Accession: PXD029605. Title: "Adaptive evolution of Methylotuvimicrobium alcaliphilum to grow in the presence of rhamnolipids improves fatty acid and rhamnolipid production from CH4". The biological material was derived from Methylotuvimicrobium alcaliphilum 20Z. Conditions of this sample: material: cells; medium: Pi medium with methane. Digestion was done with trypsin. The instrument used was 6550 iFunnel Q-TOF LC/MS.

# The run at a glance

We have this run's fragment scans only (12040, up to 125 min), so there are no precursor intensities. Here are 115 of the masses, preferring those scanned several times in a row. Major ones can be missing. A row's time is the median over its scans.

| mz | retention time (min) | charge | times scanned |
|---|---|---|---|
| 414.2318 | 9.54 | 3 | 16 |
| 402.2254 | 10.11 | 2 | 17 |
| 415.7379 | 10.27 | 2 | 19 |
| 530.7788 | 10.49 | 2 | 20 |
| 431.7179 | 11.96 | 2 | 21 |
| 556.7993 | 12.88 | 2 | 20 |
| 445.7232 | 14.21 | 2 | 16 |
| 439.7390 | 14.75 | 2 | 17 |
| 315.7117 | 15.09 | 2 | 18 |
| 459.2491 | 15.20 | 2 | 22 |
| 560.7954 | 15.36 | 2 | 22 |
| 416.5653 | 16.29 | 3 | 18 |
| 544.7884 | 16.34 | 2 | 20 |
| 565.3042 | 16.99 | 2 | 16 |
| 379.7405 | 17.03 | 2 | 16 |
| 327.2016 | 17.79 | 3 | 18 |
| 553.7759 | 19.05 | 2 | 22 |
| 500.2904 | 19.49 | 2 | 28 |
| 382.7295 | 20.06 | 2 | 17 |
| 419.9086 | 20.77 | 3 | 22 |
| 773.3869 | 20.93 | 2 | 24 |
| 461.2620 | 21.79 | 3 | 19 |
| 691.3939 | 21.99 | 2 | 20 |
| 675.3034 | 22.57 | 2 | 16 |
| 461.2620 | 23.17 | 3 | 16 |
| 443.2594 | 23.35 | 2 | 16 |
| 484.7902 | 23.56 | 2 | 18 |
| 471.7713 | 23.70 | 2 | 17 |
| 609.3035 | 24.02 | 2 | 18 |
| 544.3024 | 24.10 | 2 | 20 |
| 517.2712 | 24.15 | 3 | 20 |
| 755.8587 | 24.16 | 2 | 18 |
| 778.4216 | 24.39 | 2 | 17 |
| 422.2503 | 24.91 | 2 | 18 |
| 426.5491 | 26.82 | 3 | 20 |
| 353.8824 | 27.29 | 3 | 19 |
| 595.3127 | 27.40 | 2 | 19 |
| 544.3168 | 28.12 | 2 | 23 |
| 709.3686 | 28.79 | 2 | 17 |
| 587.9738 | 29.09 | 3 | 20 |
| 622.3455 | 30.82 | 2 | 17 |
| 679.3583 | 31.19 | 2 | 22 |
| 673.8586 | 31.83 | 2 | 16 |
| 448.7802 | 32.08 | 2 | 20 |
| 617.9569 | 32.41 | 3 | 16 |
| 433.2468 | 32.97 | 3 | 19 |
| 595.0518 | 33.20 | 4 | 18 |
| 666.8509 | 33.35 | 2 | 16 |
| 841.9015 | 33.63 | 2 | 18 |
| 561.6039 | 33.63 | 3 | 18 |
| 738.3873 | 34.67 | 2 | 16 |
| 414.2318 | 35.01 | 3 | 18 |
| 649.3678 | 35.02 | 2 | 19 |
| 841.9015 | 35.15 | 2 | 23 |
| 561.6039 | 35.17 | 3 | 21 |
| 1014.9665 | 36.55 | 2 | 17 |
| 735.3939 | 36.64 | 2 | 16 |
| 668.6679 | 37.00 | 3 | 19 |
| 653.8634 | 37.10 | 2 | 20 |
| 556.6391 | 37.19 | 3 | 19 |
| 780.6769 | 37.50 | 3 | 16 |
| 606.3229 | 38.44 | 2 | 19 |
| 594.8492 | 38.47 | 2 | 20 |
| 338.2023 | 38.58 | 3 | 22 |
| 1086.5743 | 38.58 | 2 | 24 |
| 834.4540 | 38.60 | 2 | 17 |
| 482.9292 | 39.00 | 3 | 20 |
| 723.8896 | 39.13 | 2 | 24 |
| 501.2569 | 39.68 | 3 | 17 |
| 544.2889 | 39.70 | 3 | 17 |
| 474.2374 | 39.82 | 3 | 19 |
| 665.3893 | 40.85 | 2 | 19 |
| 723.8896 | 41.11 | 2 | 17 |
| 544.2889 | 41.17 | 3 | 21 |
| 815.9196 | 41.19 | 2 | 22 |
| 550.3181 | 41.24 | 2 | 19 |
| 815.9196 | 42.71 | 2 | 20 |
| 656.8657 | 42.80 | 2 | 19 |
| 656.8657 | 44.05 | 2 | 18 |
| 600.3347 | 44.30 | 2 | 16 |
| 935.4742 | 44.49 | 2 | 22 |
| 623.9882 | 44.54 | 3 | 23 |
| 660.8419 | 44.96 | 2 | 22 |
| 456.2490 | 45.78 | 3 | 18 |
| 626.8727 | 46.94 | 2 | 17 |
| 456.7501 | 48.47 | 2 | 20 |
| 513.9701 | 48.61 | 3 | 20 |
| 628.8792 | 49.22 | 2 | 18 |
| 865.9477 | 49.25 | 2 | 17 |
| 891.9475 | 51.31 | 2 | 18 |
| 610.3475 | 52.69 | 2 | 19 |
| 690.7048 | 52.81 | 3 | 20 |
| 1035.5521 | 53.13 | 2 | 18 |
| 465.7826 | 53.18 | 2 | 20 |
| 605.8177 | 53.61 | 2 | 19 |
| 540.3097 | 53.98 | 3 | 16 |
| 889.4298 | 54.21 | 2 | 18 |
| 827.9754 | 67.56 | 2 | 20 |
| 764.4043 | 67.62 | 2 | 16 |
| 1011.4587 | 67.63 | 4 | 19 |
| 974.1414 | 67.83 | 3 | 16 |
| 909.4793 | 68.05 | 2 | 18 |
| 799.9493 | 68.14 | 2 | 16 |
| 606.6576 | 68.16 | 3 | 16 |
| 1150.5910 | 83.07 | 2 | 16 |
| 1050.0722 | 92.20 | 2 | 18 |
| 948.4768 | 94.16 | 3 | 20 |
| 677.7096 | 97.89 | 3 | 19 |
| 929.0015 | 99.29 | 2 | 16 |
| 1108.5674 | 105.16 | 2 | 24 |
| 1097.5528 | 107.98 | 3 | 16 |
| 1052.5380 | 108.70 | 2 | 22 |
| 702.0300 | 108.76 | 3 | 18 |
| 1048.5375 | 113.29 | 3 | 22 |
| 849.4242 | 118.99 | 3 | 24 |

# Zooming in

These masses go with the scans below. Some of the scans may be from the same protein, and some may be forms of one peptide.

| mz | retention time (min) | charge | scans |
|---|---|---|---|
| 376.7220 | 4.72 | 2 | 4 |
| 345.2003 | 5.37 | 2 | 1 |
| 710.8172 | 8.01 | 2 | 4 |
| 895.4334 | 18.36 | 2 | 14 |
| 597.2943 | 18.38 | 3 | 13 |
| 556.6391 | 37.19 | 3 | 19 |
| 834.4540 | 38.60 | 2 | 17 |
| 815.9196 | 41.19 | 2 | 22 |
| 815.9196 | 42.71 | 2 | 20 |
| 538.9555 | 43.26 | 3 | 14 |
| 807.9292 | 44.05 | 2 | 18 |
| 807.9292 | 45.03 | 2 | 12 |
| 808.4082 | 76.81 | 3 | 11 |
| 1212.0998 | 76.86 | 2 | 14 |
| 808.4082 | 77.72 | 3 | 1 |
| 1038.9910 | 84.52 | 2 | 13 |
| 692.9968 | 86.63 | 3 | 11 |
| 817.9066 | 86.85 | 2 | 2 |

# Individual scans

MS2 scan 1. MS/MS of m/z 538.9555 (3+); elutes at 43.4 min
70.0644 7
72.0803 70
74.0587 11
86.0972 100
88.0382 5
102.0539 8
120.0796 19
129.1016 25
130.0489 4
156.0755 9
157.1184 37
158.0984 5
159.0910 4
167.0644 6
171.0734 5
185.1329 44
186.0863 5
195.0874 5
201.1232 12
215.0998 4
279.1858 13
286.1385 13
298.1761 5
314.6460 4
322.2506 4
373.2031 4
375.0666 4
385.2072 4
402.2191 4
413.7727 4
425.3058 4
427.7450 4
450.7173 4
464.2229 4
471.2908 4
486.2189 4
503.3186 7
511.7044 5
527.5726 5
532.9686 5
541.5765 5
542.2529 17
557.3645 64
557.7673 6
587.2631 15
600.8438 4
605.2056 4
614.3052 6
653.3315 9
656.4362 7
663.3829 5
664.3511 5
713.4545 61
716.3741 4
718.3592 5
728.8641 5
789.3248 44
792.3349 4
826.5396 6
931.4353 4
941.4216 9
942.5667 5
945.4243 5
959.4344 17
Possible identities: {"ALEGDTSDIGVPSILK": "99%"}
Peak labels:
86.0972 L/I immonium
72.0803 V immonium
557.3645 y5
713.4545 y7
789.3248 b8
129.1016 y1-H2O
959.4344 b10
587.2631 b6
279.1858 y5^2
286.1385 internal-DIG
201.1232 internal-SI
74.0587 y1^2
941.4216 b10-H2O
102.0539 E immonium
70.0644 P immonium
656.4362 y6
826.5396 y8
298.1761 internal-PSI
88.0382 D immonium
471.2908 y9^2
931.4353 a10
385.2072 internal-DIGV
486.2189 b5
413.7727 y8^2

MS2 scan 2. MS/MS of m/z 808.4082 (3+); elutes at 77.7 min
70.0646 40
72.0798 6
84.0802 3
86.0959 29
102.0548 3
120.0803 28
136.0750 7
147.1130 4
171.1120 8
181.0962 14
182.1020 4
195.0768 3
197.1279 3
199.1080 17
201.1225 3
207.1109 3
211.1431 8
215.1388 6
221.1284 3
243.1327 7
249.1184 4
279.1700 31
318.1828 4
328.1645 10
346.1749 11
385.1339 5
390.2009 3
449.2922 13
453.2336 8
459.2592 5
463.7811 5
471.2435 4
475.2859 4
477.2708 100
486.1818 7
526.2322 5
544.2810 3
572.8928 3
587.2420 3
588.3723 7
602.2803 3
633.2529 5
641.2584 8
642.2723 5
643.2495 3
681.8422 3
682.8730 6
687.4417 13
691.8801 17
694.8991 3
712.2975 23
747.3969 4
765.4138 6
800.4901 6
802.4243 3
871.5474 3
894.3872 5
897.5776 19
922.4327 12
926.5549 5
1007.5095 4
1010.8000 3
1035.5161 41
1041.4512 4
Possible identities: {"ELLDMYEFPGDDTPLVIGSALK": "90%"}
Peak labels:
70.0646 P immonium
86.0959 L/I immonium
120.0803 F immonium
897.5776 y9
691.8801 y14^2
449.2922 y9^2
687.4417 y7
453.2336 b4-H2O
588.3723 y6
136.0750 Y immonium
486.1818 internal-PGDDT
243.1327 b2
72.0798 V immonium
682.8730 y14-H2O^2
215.1388 a2
765.4138 y15^2
385.1339 internal-PGDD
894.3872 b7
471.2435 b4
1041.4512 b8
147.1130 y1
475.2859 y5
201.1225 y4-NH3^2
84.0802 K-NH3 immonium
602.2803 b5
102.0548 a1

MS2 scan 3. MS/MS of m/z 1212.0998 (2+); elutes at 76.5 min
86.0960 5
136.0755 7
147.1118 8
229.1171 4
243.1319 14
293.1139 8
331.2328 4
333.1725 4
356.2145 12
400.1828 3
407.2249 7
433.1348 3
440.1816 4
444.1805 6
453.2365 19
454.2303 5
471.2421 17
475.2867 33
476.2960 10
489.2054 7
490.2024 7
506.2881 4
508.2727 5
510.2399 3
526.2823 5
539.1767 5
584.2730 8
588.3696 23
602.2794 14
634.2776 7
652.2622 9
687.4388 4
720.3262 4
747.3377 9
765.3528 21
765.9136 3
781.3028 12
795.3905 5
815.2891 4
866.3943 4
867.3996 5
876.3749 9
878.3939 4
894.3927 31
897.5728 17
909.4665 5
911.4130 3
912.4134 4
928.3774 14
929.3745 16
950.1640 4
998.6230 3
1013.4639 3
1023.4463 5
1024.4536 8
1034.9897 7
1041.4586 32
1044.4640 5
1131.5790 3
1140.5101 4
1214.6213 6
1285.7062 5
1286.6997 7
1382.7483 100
The same neutral mass as scan 2, at another charge. Recurring here: scan 2's b5, b7, b8, y1, y5, y6, y7 and y9.
Possible identities: {"ELLDMYEFPGDDTPLVIGSALK": "99%"}
Peak labels:
1382.7483 y14
475.2867 y5
1041.4586 b8
894.3927 b7
588.3696 y6
765.3528 b6
453.2365 b4-H2O
897.5728 y9
471.2421 b4
243.1319 b2
602.2794 b5
356.2145 b3
876.3749 b7-H2O
747.3377 b6-H2O
147.1118 y1
293.1139 internal-YE
584.2730 b5-H2O
136.0755 Y immonium
1286.6997 y13+i
86.0960 L/I immonium
539.1767 internal-DMYE
1285.7062 y13
1023.4463 b8-H2O
331.2328 y3
440.1816 internal-YEF
229.1171 internal-LD
687.4388 y7
866.3943 a7
998.6230 y10
1013.4639 a8

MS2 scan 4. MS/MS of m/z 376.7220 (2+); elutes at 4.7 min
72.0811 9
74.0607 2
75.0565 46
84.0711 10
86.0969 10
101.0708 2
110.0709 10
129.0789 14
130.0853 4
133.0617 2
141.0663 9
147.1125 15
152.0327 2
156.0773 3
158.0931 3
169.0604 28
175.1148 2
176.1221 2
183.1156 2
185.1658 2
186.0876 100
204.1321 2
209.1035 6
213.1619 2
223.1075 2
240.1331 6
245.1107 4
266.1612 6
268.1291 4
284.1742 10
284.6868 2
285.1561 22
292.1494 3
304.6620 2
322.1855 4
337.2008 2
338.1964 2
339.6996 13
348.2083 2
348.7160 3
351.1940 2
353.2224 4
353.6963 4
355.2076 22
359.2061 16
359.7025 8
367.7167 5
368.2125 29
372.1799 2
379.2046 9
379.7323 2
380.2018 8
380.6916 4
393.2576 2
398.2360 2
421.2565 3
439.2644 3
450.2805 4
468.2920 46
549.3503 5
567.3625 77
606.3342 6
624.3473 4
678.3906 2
Possible identities: {"GQVLAHK": "99%"}
Peak labels:
186.0876 b2
567.3625 y5
468.2920 y4
368.2125 parent-NH3^2
169.0604 b2-NH3
285.1561 b3
355.2076 y3
147.1125 y1
339.6996 y6-NH3^2
86.0969 L/I immonium
284.1742 y2
110.0709 H immonium
72.0811 V immonium
209.1035 internal-AH
266.1612 y2-H2O
606.3342 b6
367.7167 parent-H2O^2
130.0853 y1-NH3
322.1855 internal-LAH
450.2805 y4-H2O
268.1291 b3-NH3
421.2565 internal-VLAH
158.0931 a2
398.2360 b4
348.2083 y6^2
678.3906 y6-NH3
101.0708 Q immonium

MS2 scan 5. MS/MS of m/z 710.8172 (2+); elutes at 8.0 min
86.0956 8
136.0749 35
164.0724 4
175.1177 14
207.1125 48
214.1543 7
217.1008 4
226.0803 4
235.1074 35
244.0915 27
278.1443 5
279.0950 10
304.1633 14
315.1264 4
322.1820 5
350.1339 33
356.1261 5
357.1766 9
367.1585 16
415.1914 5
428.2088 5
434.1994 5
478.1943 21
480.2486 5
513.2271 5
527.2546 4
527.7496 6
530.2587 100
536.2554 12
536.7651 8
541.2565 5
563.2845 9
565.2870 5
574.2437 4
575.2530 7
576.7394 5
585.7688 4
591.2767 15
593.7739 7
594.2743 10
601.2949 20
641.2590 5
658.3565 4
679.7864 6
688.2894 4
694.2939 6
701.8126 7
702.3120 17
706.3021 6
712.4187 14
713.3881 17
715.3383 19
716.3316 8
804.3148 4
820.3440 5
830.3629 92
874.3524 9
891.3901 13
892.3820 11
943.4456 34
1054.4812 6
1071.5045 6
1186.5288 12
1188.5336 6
Possible identities: {"AYDQIDNAPEER": "99%"}
Peak labels:
530.2587 y4
830.3629 y7
207.1125 a2
235.1074 b2
136.0749 Y immonium
943.4456 y8
350.1339 b3
244.0915 internal-DQ
478.1943 b4
601.2949 y5
715.3383 y6
702.3120 parent-NH3^2
591.2767 b5
304.1633 y2
175.1177 y1
891.3901 b8
1186.5288 y10
536.2554 y9^2
279.0950 internal-YD
594.2743 y10^2+i
563.2845 a5
874.3524 b8-NH3
357.1766 internal-DQI
86.0956 L/I immonium
593.7739 y10^2
701.8126 parent-H2O^2
706.3021 b6
527.7496 y9-NH3^2
1054.4812 y9-NH3
1071.5045 y9
415.1914 y3-H2O
820.3440 b7
513.2271 y4-NH3
688.2894 b6-H2O
574.2437 b5-NH3
527.2546 y9-H2O^2
217.1008 b2-H2O

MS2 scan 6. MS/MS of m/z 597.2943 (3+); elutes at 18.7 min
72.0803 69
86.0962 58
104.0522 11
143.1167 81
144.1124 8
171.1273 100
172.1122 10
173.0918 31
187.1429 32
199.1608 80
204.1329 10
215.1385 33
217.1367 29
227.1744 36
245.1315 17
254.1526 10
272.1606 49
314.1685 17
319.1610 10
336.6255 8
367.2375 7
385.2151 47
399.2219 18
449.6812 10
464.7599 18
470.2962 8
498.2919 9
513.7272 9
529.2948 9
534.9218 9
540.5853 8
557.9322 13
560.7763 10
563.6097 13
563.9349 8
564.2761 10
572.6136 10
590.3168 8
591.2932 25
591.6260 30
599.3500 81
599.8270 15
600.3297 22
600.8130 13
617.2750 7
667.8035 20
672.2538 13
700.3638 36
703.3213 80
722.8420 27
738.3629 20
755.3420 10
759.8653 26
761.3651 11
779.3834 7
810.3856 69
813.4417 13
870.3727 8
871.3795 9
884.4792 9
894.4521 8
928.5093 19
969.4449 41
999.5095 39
Possible identities: {"GITIATAHVEYESENR": "90%"}
Peak labels:
143.1167 a2
703.3213 y12^2
810.3856 y14^2
72.0803 V immonium
86.0962 L/I immonium
272.1606 b3
591.6260 parent-NH3^3
759.8653 y13^2
591.2932 parent-H2O^3
667.8035 y11^2
254.1526 b3-H2O
367.2375 b4-H2O
617.2750 y10^2

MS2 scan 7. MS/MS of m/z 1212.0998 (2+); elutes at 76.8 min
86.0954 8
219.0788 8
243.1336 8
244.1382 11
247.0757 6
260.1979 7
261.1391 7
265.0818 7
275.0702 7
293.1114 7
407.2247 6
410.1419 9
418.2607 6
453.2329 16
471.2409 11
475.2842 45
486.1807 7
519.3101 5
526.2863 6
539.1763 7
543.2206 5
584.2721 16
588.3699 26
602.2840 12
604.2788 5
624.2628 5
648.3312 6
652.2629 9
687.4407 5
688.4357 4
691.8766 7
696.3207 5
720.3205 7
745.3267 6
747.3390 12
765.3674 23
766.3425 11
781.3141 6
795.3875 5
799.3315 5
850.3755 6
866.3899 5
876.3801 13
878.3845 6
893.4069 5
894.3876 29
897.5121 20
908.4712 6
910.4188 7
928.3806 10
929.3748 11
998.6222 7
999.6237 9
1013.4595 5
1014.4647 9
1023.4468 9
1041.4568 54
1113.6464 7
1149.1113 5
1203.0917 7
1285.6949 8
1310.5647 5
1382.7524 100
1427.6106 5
The same precursor as scan 3 and at about the same time. The peaks in common include scan 3's b7, b8, y5, y6, y7, y10, y13 and y14.
Possible identities: {"ELLDMYEFPGDDTPLVIGSALK": "99%"}
Peak labels:
1382.7524 y14
1041.4568 b8
475.2842 y5
894.3876 b7
588.3699 y6
453.2329 b4-H2O
584.2721 b5-H2O
876.3801 b7-H2O
747.3390 b6-H2O
602.2840 b5
471.2409 b4
1023.4468 b8-H2O
1285.6949 y13
219.0788 internal-DM-CO
86.0954 L/I immonium
243.1336 b2
260.1979 y2
1113.6464 y11
998.6222 y10
1203.0917 parent-H2O^2
539.1763 internal-DMYE
293.1114 internal-YE
691.8766 y14^2
486.1807 internal-PGDDT
247.0757 internal-DM
418.2607 y4
1310.5647 b11
866.3899 a7
687.4407 y7
1013.4595 a8

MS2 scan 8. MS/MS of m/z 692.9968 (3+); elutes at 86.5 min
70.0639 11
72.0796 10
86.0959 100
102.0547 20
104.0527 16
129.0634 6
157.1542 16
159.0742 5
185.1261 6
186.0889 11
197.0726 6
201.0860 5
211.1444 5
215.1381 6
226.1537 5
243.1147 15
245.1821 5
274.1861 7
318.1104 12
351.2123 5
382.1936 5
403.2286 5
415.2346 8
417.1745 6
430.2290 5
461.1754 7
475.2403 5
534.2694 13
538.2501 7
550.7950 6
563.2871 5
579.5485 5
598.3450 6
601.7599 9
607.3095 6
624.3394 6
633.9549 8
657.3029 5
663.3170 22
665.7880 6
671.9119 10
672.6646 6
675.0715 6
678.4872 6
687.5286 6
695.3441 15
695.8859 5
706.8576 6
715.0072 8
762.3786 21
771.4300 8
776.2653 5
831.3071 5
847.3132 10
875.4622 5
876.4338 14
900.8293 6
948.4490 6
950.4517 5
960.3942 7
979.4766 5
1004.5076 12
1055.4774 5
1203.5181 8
Possible identities: {"ADMVDDAELIELVEMEVR": "99%"}
Peak labels:
86.0959 L/I immonium
663.3170 y5
762.3786 y6
102.0547 E immonium
104.0527 M immonium
534.2694 y4
318.1104 b3
1004.5076 y8
72.0796 V immonium
847.3132 b8
274.1861 y2
960.3942 b9
417.1745 b4
201.0860 internal-AE
403.2286 y3
875.4622 y7
159.0742 a2

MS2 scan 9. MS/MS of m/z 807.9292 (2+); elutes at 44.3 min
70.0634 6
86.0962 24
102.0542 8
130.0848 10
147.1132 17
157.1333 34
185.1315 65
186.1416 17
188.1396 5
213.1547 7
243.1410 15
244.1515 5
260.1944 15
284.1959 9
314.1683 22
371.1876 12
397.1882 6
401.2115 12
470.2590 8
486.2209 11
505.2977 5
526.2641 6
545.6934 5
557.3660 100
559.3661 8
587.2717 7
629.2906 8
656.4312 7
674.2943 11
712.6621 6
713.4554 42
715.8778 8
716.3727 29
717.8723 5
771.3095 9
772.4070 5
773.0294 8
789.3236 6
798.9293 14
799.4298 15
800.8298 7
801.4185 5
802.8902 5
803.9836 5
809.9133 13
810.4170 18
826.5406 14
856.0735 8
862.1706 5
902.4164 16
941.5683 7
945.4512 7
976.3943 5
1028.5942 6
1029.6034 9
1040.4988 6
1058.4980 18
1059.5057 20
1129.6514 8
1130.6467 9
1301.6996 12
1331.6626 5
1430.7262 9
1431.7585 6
The same neutral mass as scan 1, in a different charge state. The peaks in common include scan 1's b5, b6, b8, y5, y6, y7 and y8.
Possible identities: {"ALEGDTSDIGVPSILK": "99%"}
Peak labels:
557.3660 y5
185.1315 b2
713.4554 y7
157.1333 a2
86.0962 L/I immonium
314.1683 b3
1059.5057 b11+i
1058.4980 b11
147.1132 y1
902.4164 b9
799.4298 parent-NH3^2
260.1944 y2
798.9293 parent-H2O^2
826.5406 y8
371.1876 b4
1301.6996 y13
674.2943 b7
486.2209 b5
130.0848 y1-NH3
1130.6467 y11+i
1430.7262 y14
771.3095 b8-H2O
1129.6514 y11
102.0542 E immonium
715.8778 y14^2
941.5683 y9
587.2717 b6
656.4312 y6
1028.5942 y10
1040.4988 b11-H2O
70.0634 P immonium
789.3236 b8
772.4070 y15^2

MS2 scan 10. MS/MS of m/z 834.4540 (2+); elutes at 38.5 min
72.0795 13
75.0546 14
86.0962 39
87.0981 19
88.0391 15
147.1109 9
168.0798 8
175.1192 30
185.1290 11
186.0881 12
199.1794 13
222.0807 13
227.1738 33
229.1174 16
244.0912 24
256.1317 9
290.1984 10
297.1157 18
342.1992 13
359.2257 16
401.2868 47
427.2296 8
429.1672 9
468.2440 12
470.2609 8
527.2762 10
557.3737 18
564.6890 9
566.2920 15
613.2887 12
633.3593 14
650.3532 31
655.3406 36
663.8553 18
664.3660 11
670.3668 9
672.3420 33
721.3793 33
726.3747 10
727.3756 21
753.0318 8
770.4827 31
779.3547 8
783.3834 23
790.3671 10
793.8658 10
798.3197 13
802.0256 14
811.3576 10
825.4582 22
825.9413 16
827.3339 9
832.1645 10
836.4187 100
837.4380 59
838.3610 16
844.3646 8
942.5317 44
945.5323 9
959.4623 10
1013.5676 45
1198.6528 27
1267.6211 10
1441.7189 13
Possible identities: {"LLDQGQAGDNVGVLLR": "99%"}
Peak labels:
401.2868 y3
1013.5676 y10
942.5317 y9
86.0962 L/I immonium
655.3406 b6
721.3793 y14^2
227.1738 b2
770.4827 y7
175.1192 y1
1198.6528 y12
244.0912 internal-DQ
783.3834 b8
825.4582 parent-H2O^2
663.8553 y13^2
557.3737 y5
825.9413 parent-NH3^2
229.1174 internal-LD
88.0391 D immonium
1441.7189 y14
199.1794 a2
72.0795 V immonium
342.1992 b3
186.0881 internal-QG
527.2762 b5
1267.6211 b13
726.3747 b7
429.1672 internal-DQGQ
470.2609 b4

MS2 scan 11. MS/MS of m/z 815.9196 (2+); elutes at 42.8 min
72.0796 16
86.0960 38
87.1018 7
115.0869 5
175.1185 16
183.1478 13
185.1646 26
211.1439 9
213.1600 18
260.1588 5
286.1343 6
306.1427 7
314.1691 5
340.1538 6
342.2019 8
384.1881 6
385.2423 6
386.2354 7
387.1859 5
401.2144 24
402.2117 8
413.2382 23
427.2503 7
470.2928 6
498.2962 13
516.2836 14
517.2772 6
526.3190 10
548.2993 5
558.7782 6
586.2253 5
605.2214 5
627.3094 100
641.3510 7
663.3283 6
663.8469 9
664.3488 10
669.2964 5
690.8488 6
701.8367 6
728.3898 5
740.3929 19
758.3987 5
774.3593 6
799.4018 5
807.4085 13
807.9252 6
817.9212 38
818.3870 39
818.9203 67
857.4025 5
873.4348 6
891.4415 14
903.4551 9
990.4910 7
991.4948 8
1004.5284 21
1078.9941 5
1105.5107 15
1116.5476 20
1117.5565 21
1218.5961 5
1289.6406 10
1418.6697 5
Possible identities: {"LVEALDSYIPEPER": "99%"}
Peak labels:
627.3094 y5
86.0960 L/I immonium
185.1646 a2
401.2144 y3
413.2382 b4
1004.5284 b9
740.3929 y6
213.1600 b2
72.0796 V immonium
175.1185 y1
1105.5107 y9
891.4415 b8
183.1478 internal-IP-CO
807.4085 parent-NH3^2
1289.6406 y11
526.3190 b5
211.1439 internal-IP
903.4551 y7
342.2019 b3
991.4948 y8+i
641.3510 b6
990.4910 y8
384.1881 y3-NH3
873.4348 b8-H2O
385.2423 a4
314.1691 internal-EAL
1418.6697 y12
728.3898 b7
1218.5961 y10
387.1859 internal-ALDS

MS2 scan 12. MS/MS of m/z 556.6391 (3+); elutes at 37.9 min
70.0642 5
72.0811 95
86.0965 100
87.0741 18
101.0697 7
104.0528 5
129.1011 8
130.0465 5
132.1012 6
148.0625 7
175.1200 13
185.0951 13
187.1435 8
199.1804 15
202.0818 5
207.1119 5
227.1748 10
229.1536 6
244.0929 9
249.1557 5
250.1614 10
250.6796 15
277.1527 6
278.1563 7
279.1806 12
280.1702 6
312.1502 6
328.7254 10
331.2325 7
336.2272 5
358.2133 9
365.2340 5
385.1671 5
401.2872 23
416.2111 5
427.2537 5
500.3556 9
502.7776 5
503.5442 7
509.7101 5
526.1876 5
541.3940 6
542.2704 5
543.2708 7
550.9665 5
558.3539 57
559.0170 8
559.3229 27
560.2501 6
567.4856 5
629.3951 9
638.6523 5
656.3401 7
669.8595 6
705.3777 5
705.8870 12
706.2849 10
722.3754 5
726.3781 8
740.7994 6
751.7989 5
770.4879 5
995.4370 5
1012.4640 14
The same neutral mass as scan 10, at another charge. The peaks in common include scan 10's b2, b7, y1, y3 and y7.
Possible identities: {"LLDQGQAGDNVGVLLR": "90%"}
Peak labels:
86.0965 L/I immonium
72.0811 V immonium
401.2872 y3
250.6796 y4^2
199.1804 a2
1012.4640 b10
175.1200 y1
328.7254 y6^2
227.1748 b2
500.3556 y4
244.0929 internal-DQ
726.3781 b7
101.0697 Q immonium
550.9665 parent-NH3^3
995.4370 b10-NH3
770.4879 y7

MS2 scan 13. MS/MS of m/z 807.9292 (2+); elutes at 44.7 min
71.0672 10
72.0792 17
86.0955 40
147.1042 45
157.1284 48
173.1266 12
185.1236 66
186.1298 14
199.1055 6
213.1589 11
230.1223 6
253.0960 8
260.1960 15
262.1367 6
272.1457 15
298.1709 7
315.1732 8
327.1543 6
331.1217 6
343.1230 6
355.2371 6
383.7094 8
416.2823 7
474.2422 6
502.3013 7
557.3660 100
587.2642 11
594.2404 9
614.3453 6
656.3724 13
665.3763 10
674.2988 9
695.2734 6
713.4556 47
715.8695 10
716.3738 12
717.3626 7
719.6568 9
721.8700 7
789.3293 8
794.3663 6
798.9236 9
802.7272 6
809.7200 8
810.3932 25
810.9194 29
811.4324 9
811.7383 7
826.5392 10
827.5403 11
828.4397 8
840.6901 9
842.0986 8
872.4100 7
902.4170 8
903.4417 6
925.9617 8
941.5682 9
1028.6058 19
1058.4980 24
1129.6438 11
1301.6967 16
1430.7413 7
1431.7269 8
The same precursor as scan 9 and at about the same time. The peaks in common include that scan's y7, y8, y9, y10, y11, y13, y14 and y14^2.
Possible identities: {"ALEGDTSDIGVPSILK": "99%"}
Peak labels:
557.3660 y5
713.4556 y7
86.0955 L/I immonium
1058.4980 b11
1028.6058 y10
72.0792 V immonium
1301.6967 y13
260.1960 y2
716.3738 y14^2+i
1129.6438 y11
587.2642 b6
827.5403 y8+i
826.5392 y8
715.8695 y14^2
941.5682 y9
798.9236 parent-H2O^2
674.2988 b7
789.3293 b8
902.4170 b9
1430.7413 y14

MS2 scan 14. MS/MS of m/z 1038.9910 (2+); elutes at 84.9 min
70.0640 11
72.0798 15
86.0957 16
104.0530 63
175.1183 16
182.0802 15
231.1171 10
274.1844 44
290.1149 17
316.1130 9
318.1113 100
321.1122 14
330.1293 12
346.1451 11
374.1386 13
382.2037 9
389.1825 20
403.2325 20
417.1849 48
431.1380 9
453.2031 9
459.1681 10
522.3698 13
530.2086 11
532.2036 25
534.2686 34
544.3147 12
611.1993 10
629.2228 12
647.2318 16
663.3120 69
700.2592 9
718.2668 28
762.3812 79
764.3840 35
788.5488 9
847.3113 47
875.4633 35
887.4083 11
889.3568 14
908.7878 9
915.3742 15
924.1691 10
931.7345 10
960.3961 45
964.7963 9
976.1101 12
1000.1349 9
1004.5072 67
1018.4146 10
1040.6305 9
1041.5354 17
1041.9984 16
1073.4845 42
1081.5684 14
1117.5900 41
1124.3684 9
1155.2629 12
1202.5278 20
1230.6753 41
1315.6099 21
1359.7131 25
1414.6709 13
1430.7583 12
Same neutral mass as scan 8, in a different charge state, but 2 min earlier. Recurring here: scan 8's b9, y2, y3, y4, y5, y6, y7 and y8.
Possible identities: {"ADMVDDAELIELVEMEVR": "99%"}
Peak labels:
318.1113 b3
762.3812 y6
663.3120 y5
1004.5072 y8
104.0530 M immonium
417.1849 b4
847.3113 b8
960.3961 b9
274.1844 y2
1073.4845 b10
1117.5900 y9
1230.6753 y10
875.4633 y7
764.3840 y13-H2O^2
534.2686 y4
718.2668 b7
532.2036 b5
1359.7131 y11
1315.6099 b12
403.2325 y3
1202.5278 b11
389.1825 a4
290.1149 a3
86.0957 L/I immonium
175.1183 y1
647.2318 b6
72.0798 V immonium
1414.6709 b13
330.1293 internal-VDD
1430.7583 y12
629.2228 b6-H2O
346.1451 internal-DMV
231.1171 internal-MV
316.1130 internal-DAE
431.1380 internal-DDAE
700.2592 b7-H2O

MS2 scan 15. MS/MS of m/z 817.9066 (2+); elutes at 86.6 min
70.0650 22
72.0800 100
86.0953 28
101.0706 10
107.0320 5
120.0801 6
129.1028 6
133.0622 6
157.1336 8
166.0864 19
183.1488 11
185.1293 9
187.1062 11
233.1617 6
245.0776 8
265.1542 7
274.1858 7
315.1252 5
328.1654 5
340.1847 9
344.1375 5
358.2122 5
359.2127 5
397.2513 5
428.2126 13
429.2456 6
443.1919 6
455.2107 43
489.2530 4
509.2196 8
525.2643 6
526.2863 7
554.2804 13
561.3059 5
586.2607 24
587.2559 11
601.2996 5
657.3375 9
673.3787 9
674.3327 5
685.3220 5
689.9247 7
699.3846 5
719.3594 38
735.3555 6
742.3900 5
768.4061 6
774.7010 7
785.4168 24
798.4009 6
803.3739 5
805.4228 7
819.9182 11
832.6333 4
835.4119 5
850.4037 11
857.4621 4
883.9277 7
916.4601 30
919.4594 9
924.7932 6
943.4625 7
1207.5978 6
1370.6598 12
Possible identities: {"AIDQPFLMPIEDVF": "99%"}
Peak labels:
72.0800 V immonium
455.2107 internal-PIED
719.3594 y6
916.4601 b8
86.0953 L/I immonium
785.4168 b7
70.0650 P immonium
166.0864 y1
428.2126 b4
554.2804 internal-PIEDV
1370.6598 b12
850.4037 y7
101.0706 Q immonium
185.1293 b2
340.1847 internal-PIE
245.0776 internal-ED
509.2196 y4
157.1336 a2
265.1542 y2
525.2643 b5
120.0801 F immonium
1207.5978 y10
699.3846 internal-PFLMPI
358.2122 internal-PFL
489.2530 internal-PFLM

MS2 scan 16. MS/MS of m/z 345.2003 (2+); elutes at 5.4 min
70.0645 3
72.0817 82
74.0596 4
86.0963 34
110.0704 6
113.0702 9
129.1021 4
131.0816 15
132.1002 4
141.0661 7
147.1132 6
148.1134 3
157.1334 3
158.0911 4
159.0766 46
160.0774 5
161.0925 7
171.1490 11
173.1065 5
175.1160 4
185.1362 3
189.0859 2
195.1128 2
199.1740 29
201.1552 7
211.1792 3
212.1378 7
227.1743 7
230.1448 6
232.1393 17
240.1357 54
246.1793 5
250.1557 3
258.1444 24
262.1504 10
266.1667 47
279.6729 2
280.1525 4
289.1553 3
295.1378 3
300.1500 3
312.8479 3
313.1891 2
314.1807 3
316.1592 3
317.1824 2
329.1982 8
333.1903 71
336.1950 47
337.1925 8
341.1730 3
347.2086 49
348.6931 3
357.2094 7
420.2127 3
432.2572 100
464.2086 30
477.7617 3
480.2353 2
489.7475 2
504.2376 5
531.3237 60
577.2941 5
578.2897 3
Possible identities: {"GTVVTGR": "99%"}
Peak labels:
432.2572 y4
72.0817 V immonium
333.1903 y3
531.3237 y5
240.1357 b3-H2O
266.1667 y5^2
336.1950 parent-H2O^2
159.0766 b2
258.1444 b3
232.1393 y2
131.0816 a2
141.0661 b2-H2O
357.2094 b4
175.1160 y1
74.0596 T immonium
158.0911 y1-NH3
316.1592 y3-NH3

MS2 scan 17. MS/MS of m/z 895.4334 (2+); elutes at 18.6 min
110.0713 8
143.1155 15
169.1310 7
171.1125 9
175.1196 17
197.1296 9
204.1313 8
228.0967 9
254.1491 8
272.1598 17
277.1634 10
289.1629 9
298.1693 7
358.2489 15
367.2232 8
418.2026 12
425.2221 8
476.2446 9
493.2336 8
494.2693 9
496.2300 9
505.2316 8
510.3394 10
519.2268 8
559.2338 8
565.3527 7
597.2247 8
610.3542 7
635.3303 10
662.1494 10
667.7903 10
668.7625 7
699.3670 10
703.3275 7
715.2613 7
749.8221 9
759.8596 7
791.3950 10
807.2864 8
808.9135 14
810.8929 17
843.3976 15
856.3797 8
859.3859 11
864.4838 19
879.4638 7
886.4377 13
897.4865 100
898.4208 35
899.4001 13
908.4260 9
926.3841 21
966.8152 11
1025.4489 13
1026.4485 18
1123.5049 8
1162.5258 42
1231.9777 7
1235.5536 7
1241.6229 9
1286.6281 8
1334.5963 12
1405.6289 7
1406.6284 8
Same neutral mass as scan 6, at another charge and at about the same time. Shared peaks include scan 6's b3, y12^2 and y13^2.
Possible identities: {"GITIATAHVEYESENR": "99%"}
Peak labels:
926.3841 y7
864.4838 b9
175.1196 y1
272.1598 b3
143.1155 a2
1025.4489 y8
886.4377 parent-H2O^2
1334.5963 y11
418.2026 y3
289.1629 y2
171.1125 b2
254.1491 b3-H2O
1406.6284 y12+i
505.2316 y4
110.0713 H immonium
610.3542 b7-H2O
759.8596 y13^2
703.3275 y12^2
1405.6289 y12

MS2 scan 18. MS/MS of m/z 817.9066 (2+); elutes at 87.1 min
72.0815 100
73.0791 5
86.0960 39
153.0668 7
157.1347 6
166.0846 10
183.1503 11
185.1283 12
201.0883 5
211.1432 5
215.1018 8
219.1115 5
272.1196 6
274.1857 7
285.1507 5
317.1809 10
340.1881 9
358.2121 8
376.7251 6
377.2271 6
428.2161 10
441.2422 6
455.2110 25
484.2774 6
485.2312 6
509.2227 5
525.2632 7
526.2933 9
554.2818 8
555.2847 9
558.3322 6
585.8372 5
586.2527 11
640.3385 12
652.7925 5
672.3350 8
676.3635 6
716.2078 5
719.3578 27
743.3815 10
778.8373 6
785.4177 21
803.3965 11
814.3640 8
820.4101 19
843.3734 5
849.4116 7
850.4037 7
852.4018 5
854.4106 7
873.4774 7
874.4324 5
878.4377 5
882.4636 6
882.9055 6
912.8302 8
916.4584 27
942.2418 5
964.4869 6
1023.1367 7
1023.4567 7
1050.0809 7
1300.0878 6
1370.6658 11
The same precursor as scan 15. Shared peaks include scan 15's b5, b7, b8, b12, y1, y4, y6 and y7.
Possible identities: {"AIDQPFLMPIEDVF": "99%"}
Peak labels:
72.0815 V immonium
86.0960 L/I immonium
916.4584 b8
719.3578 y6
455.2110 internal-PIED
785.4177 b7
185.1283 b2
1370.6658 b12
183.1503 internal-PI-CO
166.0846 y1
428.2161 b4
340.1881 internal-PIE
215.1018 internal-DV
672.3350 b6
358.2121 internal-PFL
554.2818 internal-PIEDV
850.4037 y7
525.2632 b5
157.1347 a2
509.2227 y4
211.1432 internal-PI

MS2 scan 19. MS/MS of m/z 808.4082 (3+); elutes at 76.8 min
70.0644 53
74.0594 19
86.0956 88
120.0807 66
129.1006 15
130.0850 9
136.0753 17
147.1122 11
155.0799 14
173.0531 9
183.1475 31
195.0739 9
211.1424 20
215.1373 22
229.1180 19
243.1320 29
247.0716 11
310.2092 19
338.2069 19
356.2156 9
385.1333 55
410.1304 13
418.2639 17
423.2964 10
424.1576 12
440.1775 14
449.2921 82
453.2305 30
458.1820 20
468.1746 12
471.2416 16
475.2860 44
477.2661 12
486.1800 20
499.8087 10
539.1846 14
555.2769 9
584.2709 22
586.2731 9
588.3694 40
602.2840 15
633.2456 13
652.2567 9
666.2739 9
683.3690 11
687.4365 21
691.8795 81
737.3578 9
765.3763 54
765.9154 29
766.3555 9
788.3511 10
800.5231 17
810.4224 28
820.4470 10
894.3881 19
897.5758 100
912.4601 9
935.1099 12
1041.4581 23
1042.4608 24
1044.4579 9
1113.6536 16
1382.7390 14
The same precursor as scan 2. The peaks in common include that scan's b8, y1, y5, y6, y7, y9, y9^2 and y14^2.
Possible identities: {"ELLDMYEFPGDDTPLVIGSALK": "90%"}
Peak labels:
897.5758 y9
86.0956 L/I immonium
449.2921 y9^2
691.8795 y14^2
120.0807 F immonium
385.1333 internal-PGDD
70.0644 P immonium
475.2860 y5
588.3694 y6
183.1475 internal-PL-CO
453.2305 b4-H2O
243.1320 b2
1042.4608 b8+i
1041.4581 b8
584.2709 b5-H2O
215.1373 a2
687.4365 y7
486.1800 internal-PGDDT
211.1424 internal-PL
310.2092 internal-PLV
338.2069 b3-H2O
894.3881 b7
74.0594 y1^2
229.1180 internal-LD
418.2639 y4
136.0753 Y immonium
800.5231 y8
1113.6536 y11
471.2416 b4
129.1006 y1-H2O
602.2840 b5
1382.7390 y14
440.1775 internal-YEF
155.0799 internal-PG
683.3690 y14-NH3^2
147.1122 y1
247.0716 internal-DM
499.8087 y10^2
423.2964 internal-PLVI
356.2156 b3
130.0850 y1-NH3
173.0531 internal-GD

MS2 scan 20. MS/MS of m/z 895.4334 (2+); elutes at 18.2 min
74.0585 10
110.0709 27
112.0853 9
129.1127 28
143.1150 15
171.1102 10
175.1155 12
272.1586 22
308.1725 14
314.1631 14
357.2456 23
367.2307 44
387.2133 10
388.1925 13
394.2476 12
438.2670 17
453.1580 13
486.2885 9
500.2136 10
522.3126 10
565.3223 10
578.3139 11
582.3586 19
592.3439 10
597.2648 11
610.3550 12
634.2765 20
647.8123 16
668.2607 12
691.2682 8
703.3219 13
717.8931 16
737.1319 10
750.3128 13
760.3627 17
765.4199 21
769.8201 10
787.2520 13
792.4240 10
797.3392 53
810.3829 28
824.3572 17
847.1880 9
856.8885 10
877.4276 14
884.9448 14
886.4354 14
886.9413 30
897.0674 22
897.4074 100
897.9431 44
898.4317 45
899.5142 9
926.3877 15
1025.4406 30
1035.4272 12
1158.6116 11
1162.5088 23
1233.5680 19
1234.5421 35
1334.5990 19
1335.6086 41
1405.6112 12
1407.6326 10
The same precursor as scan 17 and at about the same time. Shared peaks include that scan's b2, b3, y1, y7, y8, y11, y12 and y12^2.
Possible identities: {"GITIATAHVEYESENR": "99%"}
Peak labels:
797.3392 y6
367.2307 b4-H2O
886.9413 parent-NH3^2
1025.4406 y8
129.1127 R immonium
810.3829 y14^2
110.0709 H immonium
1162.5088 y9
272.1586 b3
765.4199 b8
634.2765 y5
1233.5680 y10
1334.5990 y11
438.2670 b5-H2O
926.3877 y7
886.4354 parent-H2O^2
308.1725 internal-AHV
703.3219 y12^2
1405.6112 y12
175.1155 y1
610.3550 b7-H2O
171.1102 b2
74.0585 T immonium
112.0853 R-NH3 immonium

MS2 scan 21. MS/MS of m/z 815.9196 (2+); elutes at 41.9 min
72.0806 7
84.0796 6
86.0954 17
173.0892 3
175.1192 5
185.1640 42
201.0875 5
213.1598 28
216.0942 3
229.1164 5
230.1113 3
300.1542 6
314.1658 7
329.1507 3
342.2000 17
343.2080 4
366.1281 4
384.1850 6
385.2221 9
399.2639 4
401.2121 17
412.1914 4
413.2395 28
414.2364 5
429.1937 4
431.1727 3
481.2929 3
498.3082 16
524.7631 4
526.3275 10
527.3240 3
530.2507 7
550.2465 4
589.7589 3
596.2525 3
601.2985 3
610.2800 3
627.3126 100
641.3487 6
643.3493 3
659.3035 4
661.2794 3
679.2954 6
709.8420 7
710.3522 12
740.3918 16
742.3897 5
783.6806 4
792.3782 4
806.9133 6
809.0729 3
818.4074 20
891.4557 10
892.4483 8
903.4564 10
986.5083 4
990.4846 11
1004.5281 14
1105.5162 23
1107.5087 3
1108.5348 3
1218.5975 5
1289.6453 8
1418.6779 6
The same precursor as scan 11. Recurring here: scan 11's y5, y6, y7, y8, y9, y10, y11 and y12.
Possible identities: {"LVEALDSYIPEPER": "99%"}
Peak labels:
627.3126 y5
185.1640 a2
213.1598 b2
413.2395 b4
1105.5162 y9
401.2121 y3
342.2000 b3
86.0954 L/I immonium
740.3918 y6
1004.5281 b9
990.4846 y8
526.3275 b5
903.4564 y7
1289.6453 y11
709.8420 y12^2
530.2507 y4
72.0806 V immonium
1418.6779 y12
641.3487 b6
300.1542 internal-VEA
806.9133 parent-H2O^2
384.1850 y3-NH3
1218.5975 y10
229.1164 internal-VE
175.1192 y1
201.0875 internal-EA
366.1281 internal-DSY
986.5083 b9-H2O
610.2800 y5-NH3

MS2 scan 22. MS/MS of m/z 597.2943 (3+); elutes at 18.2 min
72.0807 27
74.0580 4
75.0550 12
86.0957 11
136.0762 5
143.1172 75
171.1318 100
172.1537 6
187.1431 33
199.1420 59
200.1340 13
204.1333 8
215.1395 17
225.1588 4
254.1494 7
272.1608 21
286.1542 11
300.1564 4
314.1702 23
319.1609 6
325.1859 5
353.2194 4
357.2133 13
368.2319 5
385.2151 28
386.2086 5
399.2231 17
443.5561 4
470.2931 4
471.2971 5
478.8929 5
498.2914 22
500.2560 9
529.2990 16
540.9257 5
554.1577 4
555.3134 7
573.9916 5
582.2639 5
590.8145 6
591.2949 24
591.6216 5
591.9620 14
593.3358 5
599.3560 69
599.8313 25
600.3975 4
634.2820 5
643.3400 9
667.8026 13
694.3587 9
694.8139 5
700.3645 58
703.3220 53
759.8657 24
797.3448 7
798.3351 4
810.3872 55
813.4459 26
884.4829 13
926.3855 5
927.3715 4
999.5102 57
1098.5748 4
Same precursor as scan 6 and at about the same time. Shared peaks include that scan's b3, y11^2, y12^2, y13^2 and y14^2.
Possible identities: {"GITIATAHVEYESENR": "90%"}
Peak labels:
143.1172 a2
810.3872 y14^2
703.3220 y12^2
72.0807 V immonium
759.8657 y13^2
591.2949 parent-H2O^3
272.1608 b3
667.8026 y11^2
357.2133 internal-IATA
86.0957 L/I immonium
254.1494 b3-H2O
797.3448 y6
591.6216 parent-NH3^3
694.8139 y12-NH3^2
926.3855 y7
136.0762 Y immonium
634.2820 y5

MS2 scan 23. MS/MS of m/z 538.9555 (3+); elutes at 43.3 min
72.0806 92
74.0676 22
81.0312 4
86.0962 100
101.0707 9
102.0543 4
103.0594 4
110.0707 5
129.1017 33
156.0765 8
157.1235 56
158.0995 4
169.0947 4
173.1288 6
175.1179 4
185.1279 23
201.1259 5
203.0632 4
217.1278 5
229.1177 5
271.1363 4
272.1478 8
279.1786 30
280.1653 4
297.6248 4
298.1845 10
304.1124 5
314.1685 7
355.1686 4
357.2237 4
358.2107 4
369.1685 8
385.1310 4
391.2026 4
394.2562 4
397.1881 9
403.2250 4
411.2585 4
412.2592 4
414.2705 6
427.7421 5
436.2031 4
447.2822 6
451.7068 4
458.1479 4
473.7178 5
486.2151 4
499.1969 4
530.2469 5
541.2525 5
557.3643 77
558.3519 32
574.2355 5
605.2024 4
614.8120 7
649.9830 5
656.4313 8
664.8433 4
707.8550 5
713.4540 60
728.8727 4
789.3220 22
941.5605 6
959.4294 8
Same precursor as scan 1 and at about the same time. The peaks in common include scan 1's b5, b8, b10, y5, y6 and y7.
Possible identities: {"ALEGDTSDIGVPSILK": "99%"}
Peak labels:
86.0962 L/I immonium
72.0806 V immonium
557.3643 y5
713.4540 y7
129.1017 y1-H2O
185.1279 b2
789.3220 b8
959.4294 b10
656.4313 y6
314.1685 b3
941.5605 y9
229.1177 internal-DI
304.1124 internal-DTS
102.0543 E immonium
203.0632 internal-SD
411.2585 internal-PSIL
486.2151 b5

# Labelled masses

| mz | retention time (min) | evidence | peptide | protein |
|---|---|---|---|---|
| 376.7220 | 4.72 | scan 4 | GQVLAHK | tufB |
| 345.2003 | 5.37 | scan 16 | GTVVTGR | tufB |
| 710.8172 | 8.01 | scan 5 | AYDQIDNAPEER | tufB |
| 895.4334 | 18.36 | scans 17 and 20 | GITIATAHVEYESENR | tufB |
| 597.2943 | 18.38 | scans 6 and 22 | GITIATAHVEYESENR | tufB |
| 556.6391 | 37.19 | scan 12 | LLDQGQAGDNVGVLLR | tufB |
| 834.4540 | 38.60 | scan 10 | LLDQGQAGDNVGVLLR | tufB |
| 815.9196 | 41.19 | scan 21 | LVEALDSYIPEPER | tufB |
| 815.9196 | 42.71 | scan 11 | LVEALDSYIPEPER | tufB |
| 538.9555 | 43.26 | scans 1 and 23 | ALEGDTSDIGVPSILK | tufB |
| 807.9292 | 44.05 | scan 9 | ALEGDTSDIGVPSILK | tufB |
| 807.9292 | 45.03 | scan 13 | ALEGDTSDIGVPSILK | tufB |
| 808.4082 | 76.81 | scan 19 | ELLDMYEFPGDDTPLVIGSALK | tufB |
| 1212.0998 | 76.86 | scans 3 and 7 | ELLDMYEFPGDDTPLVIGSALK | tufB |
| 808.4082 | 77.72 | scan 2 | ELLDMYEFPGDDTPLVIGSALK | tufB |
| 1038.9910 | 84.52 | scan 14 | ADMVDDAELIELVEMEVR | tufB |
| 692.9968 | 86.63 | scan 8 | ADMVDDAELIELVEMEVR | tufB |
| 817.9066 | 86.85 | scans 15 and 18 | AIDQPFLMPIEDVF | tufB |

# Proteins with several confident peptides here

- Scans 1, 2, 3, 4, 5, 6, 7, 8, 9, 10, 11, 12, 13, 14, 15, 16, 17, 18, 19, 20, 21, 22 and 23: 10 peptides of Elongation factor Tu (tufB, G4STM9). These scans cover residues 46-57, 60-75, 138-221, 227-233, 267-282 and 292-298 of its 396 residues.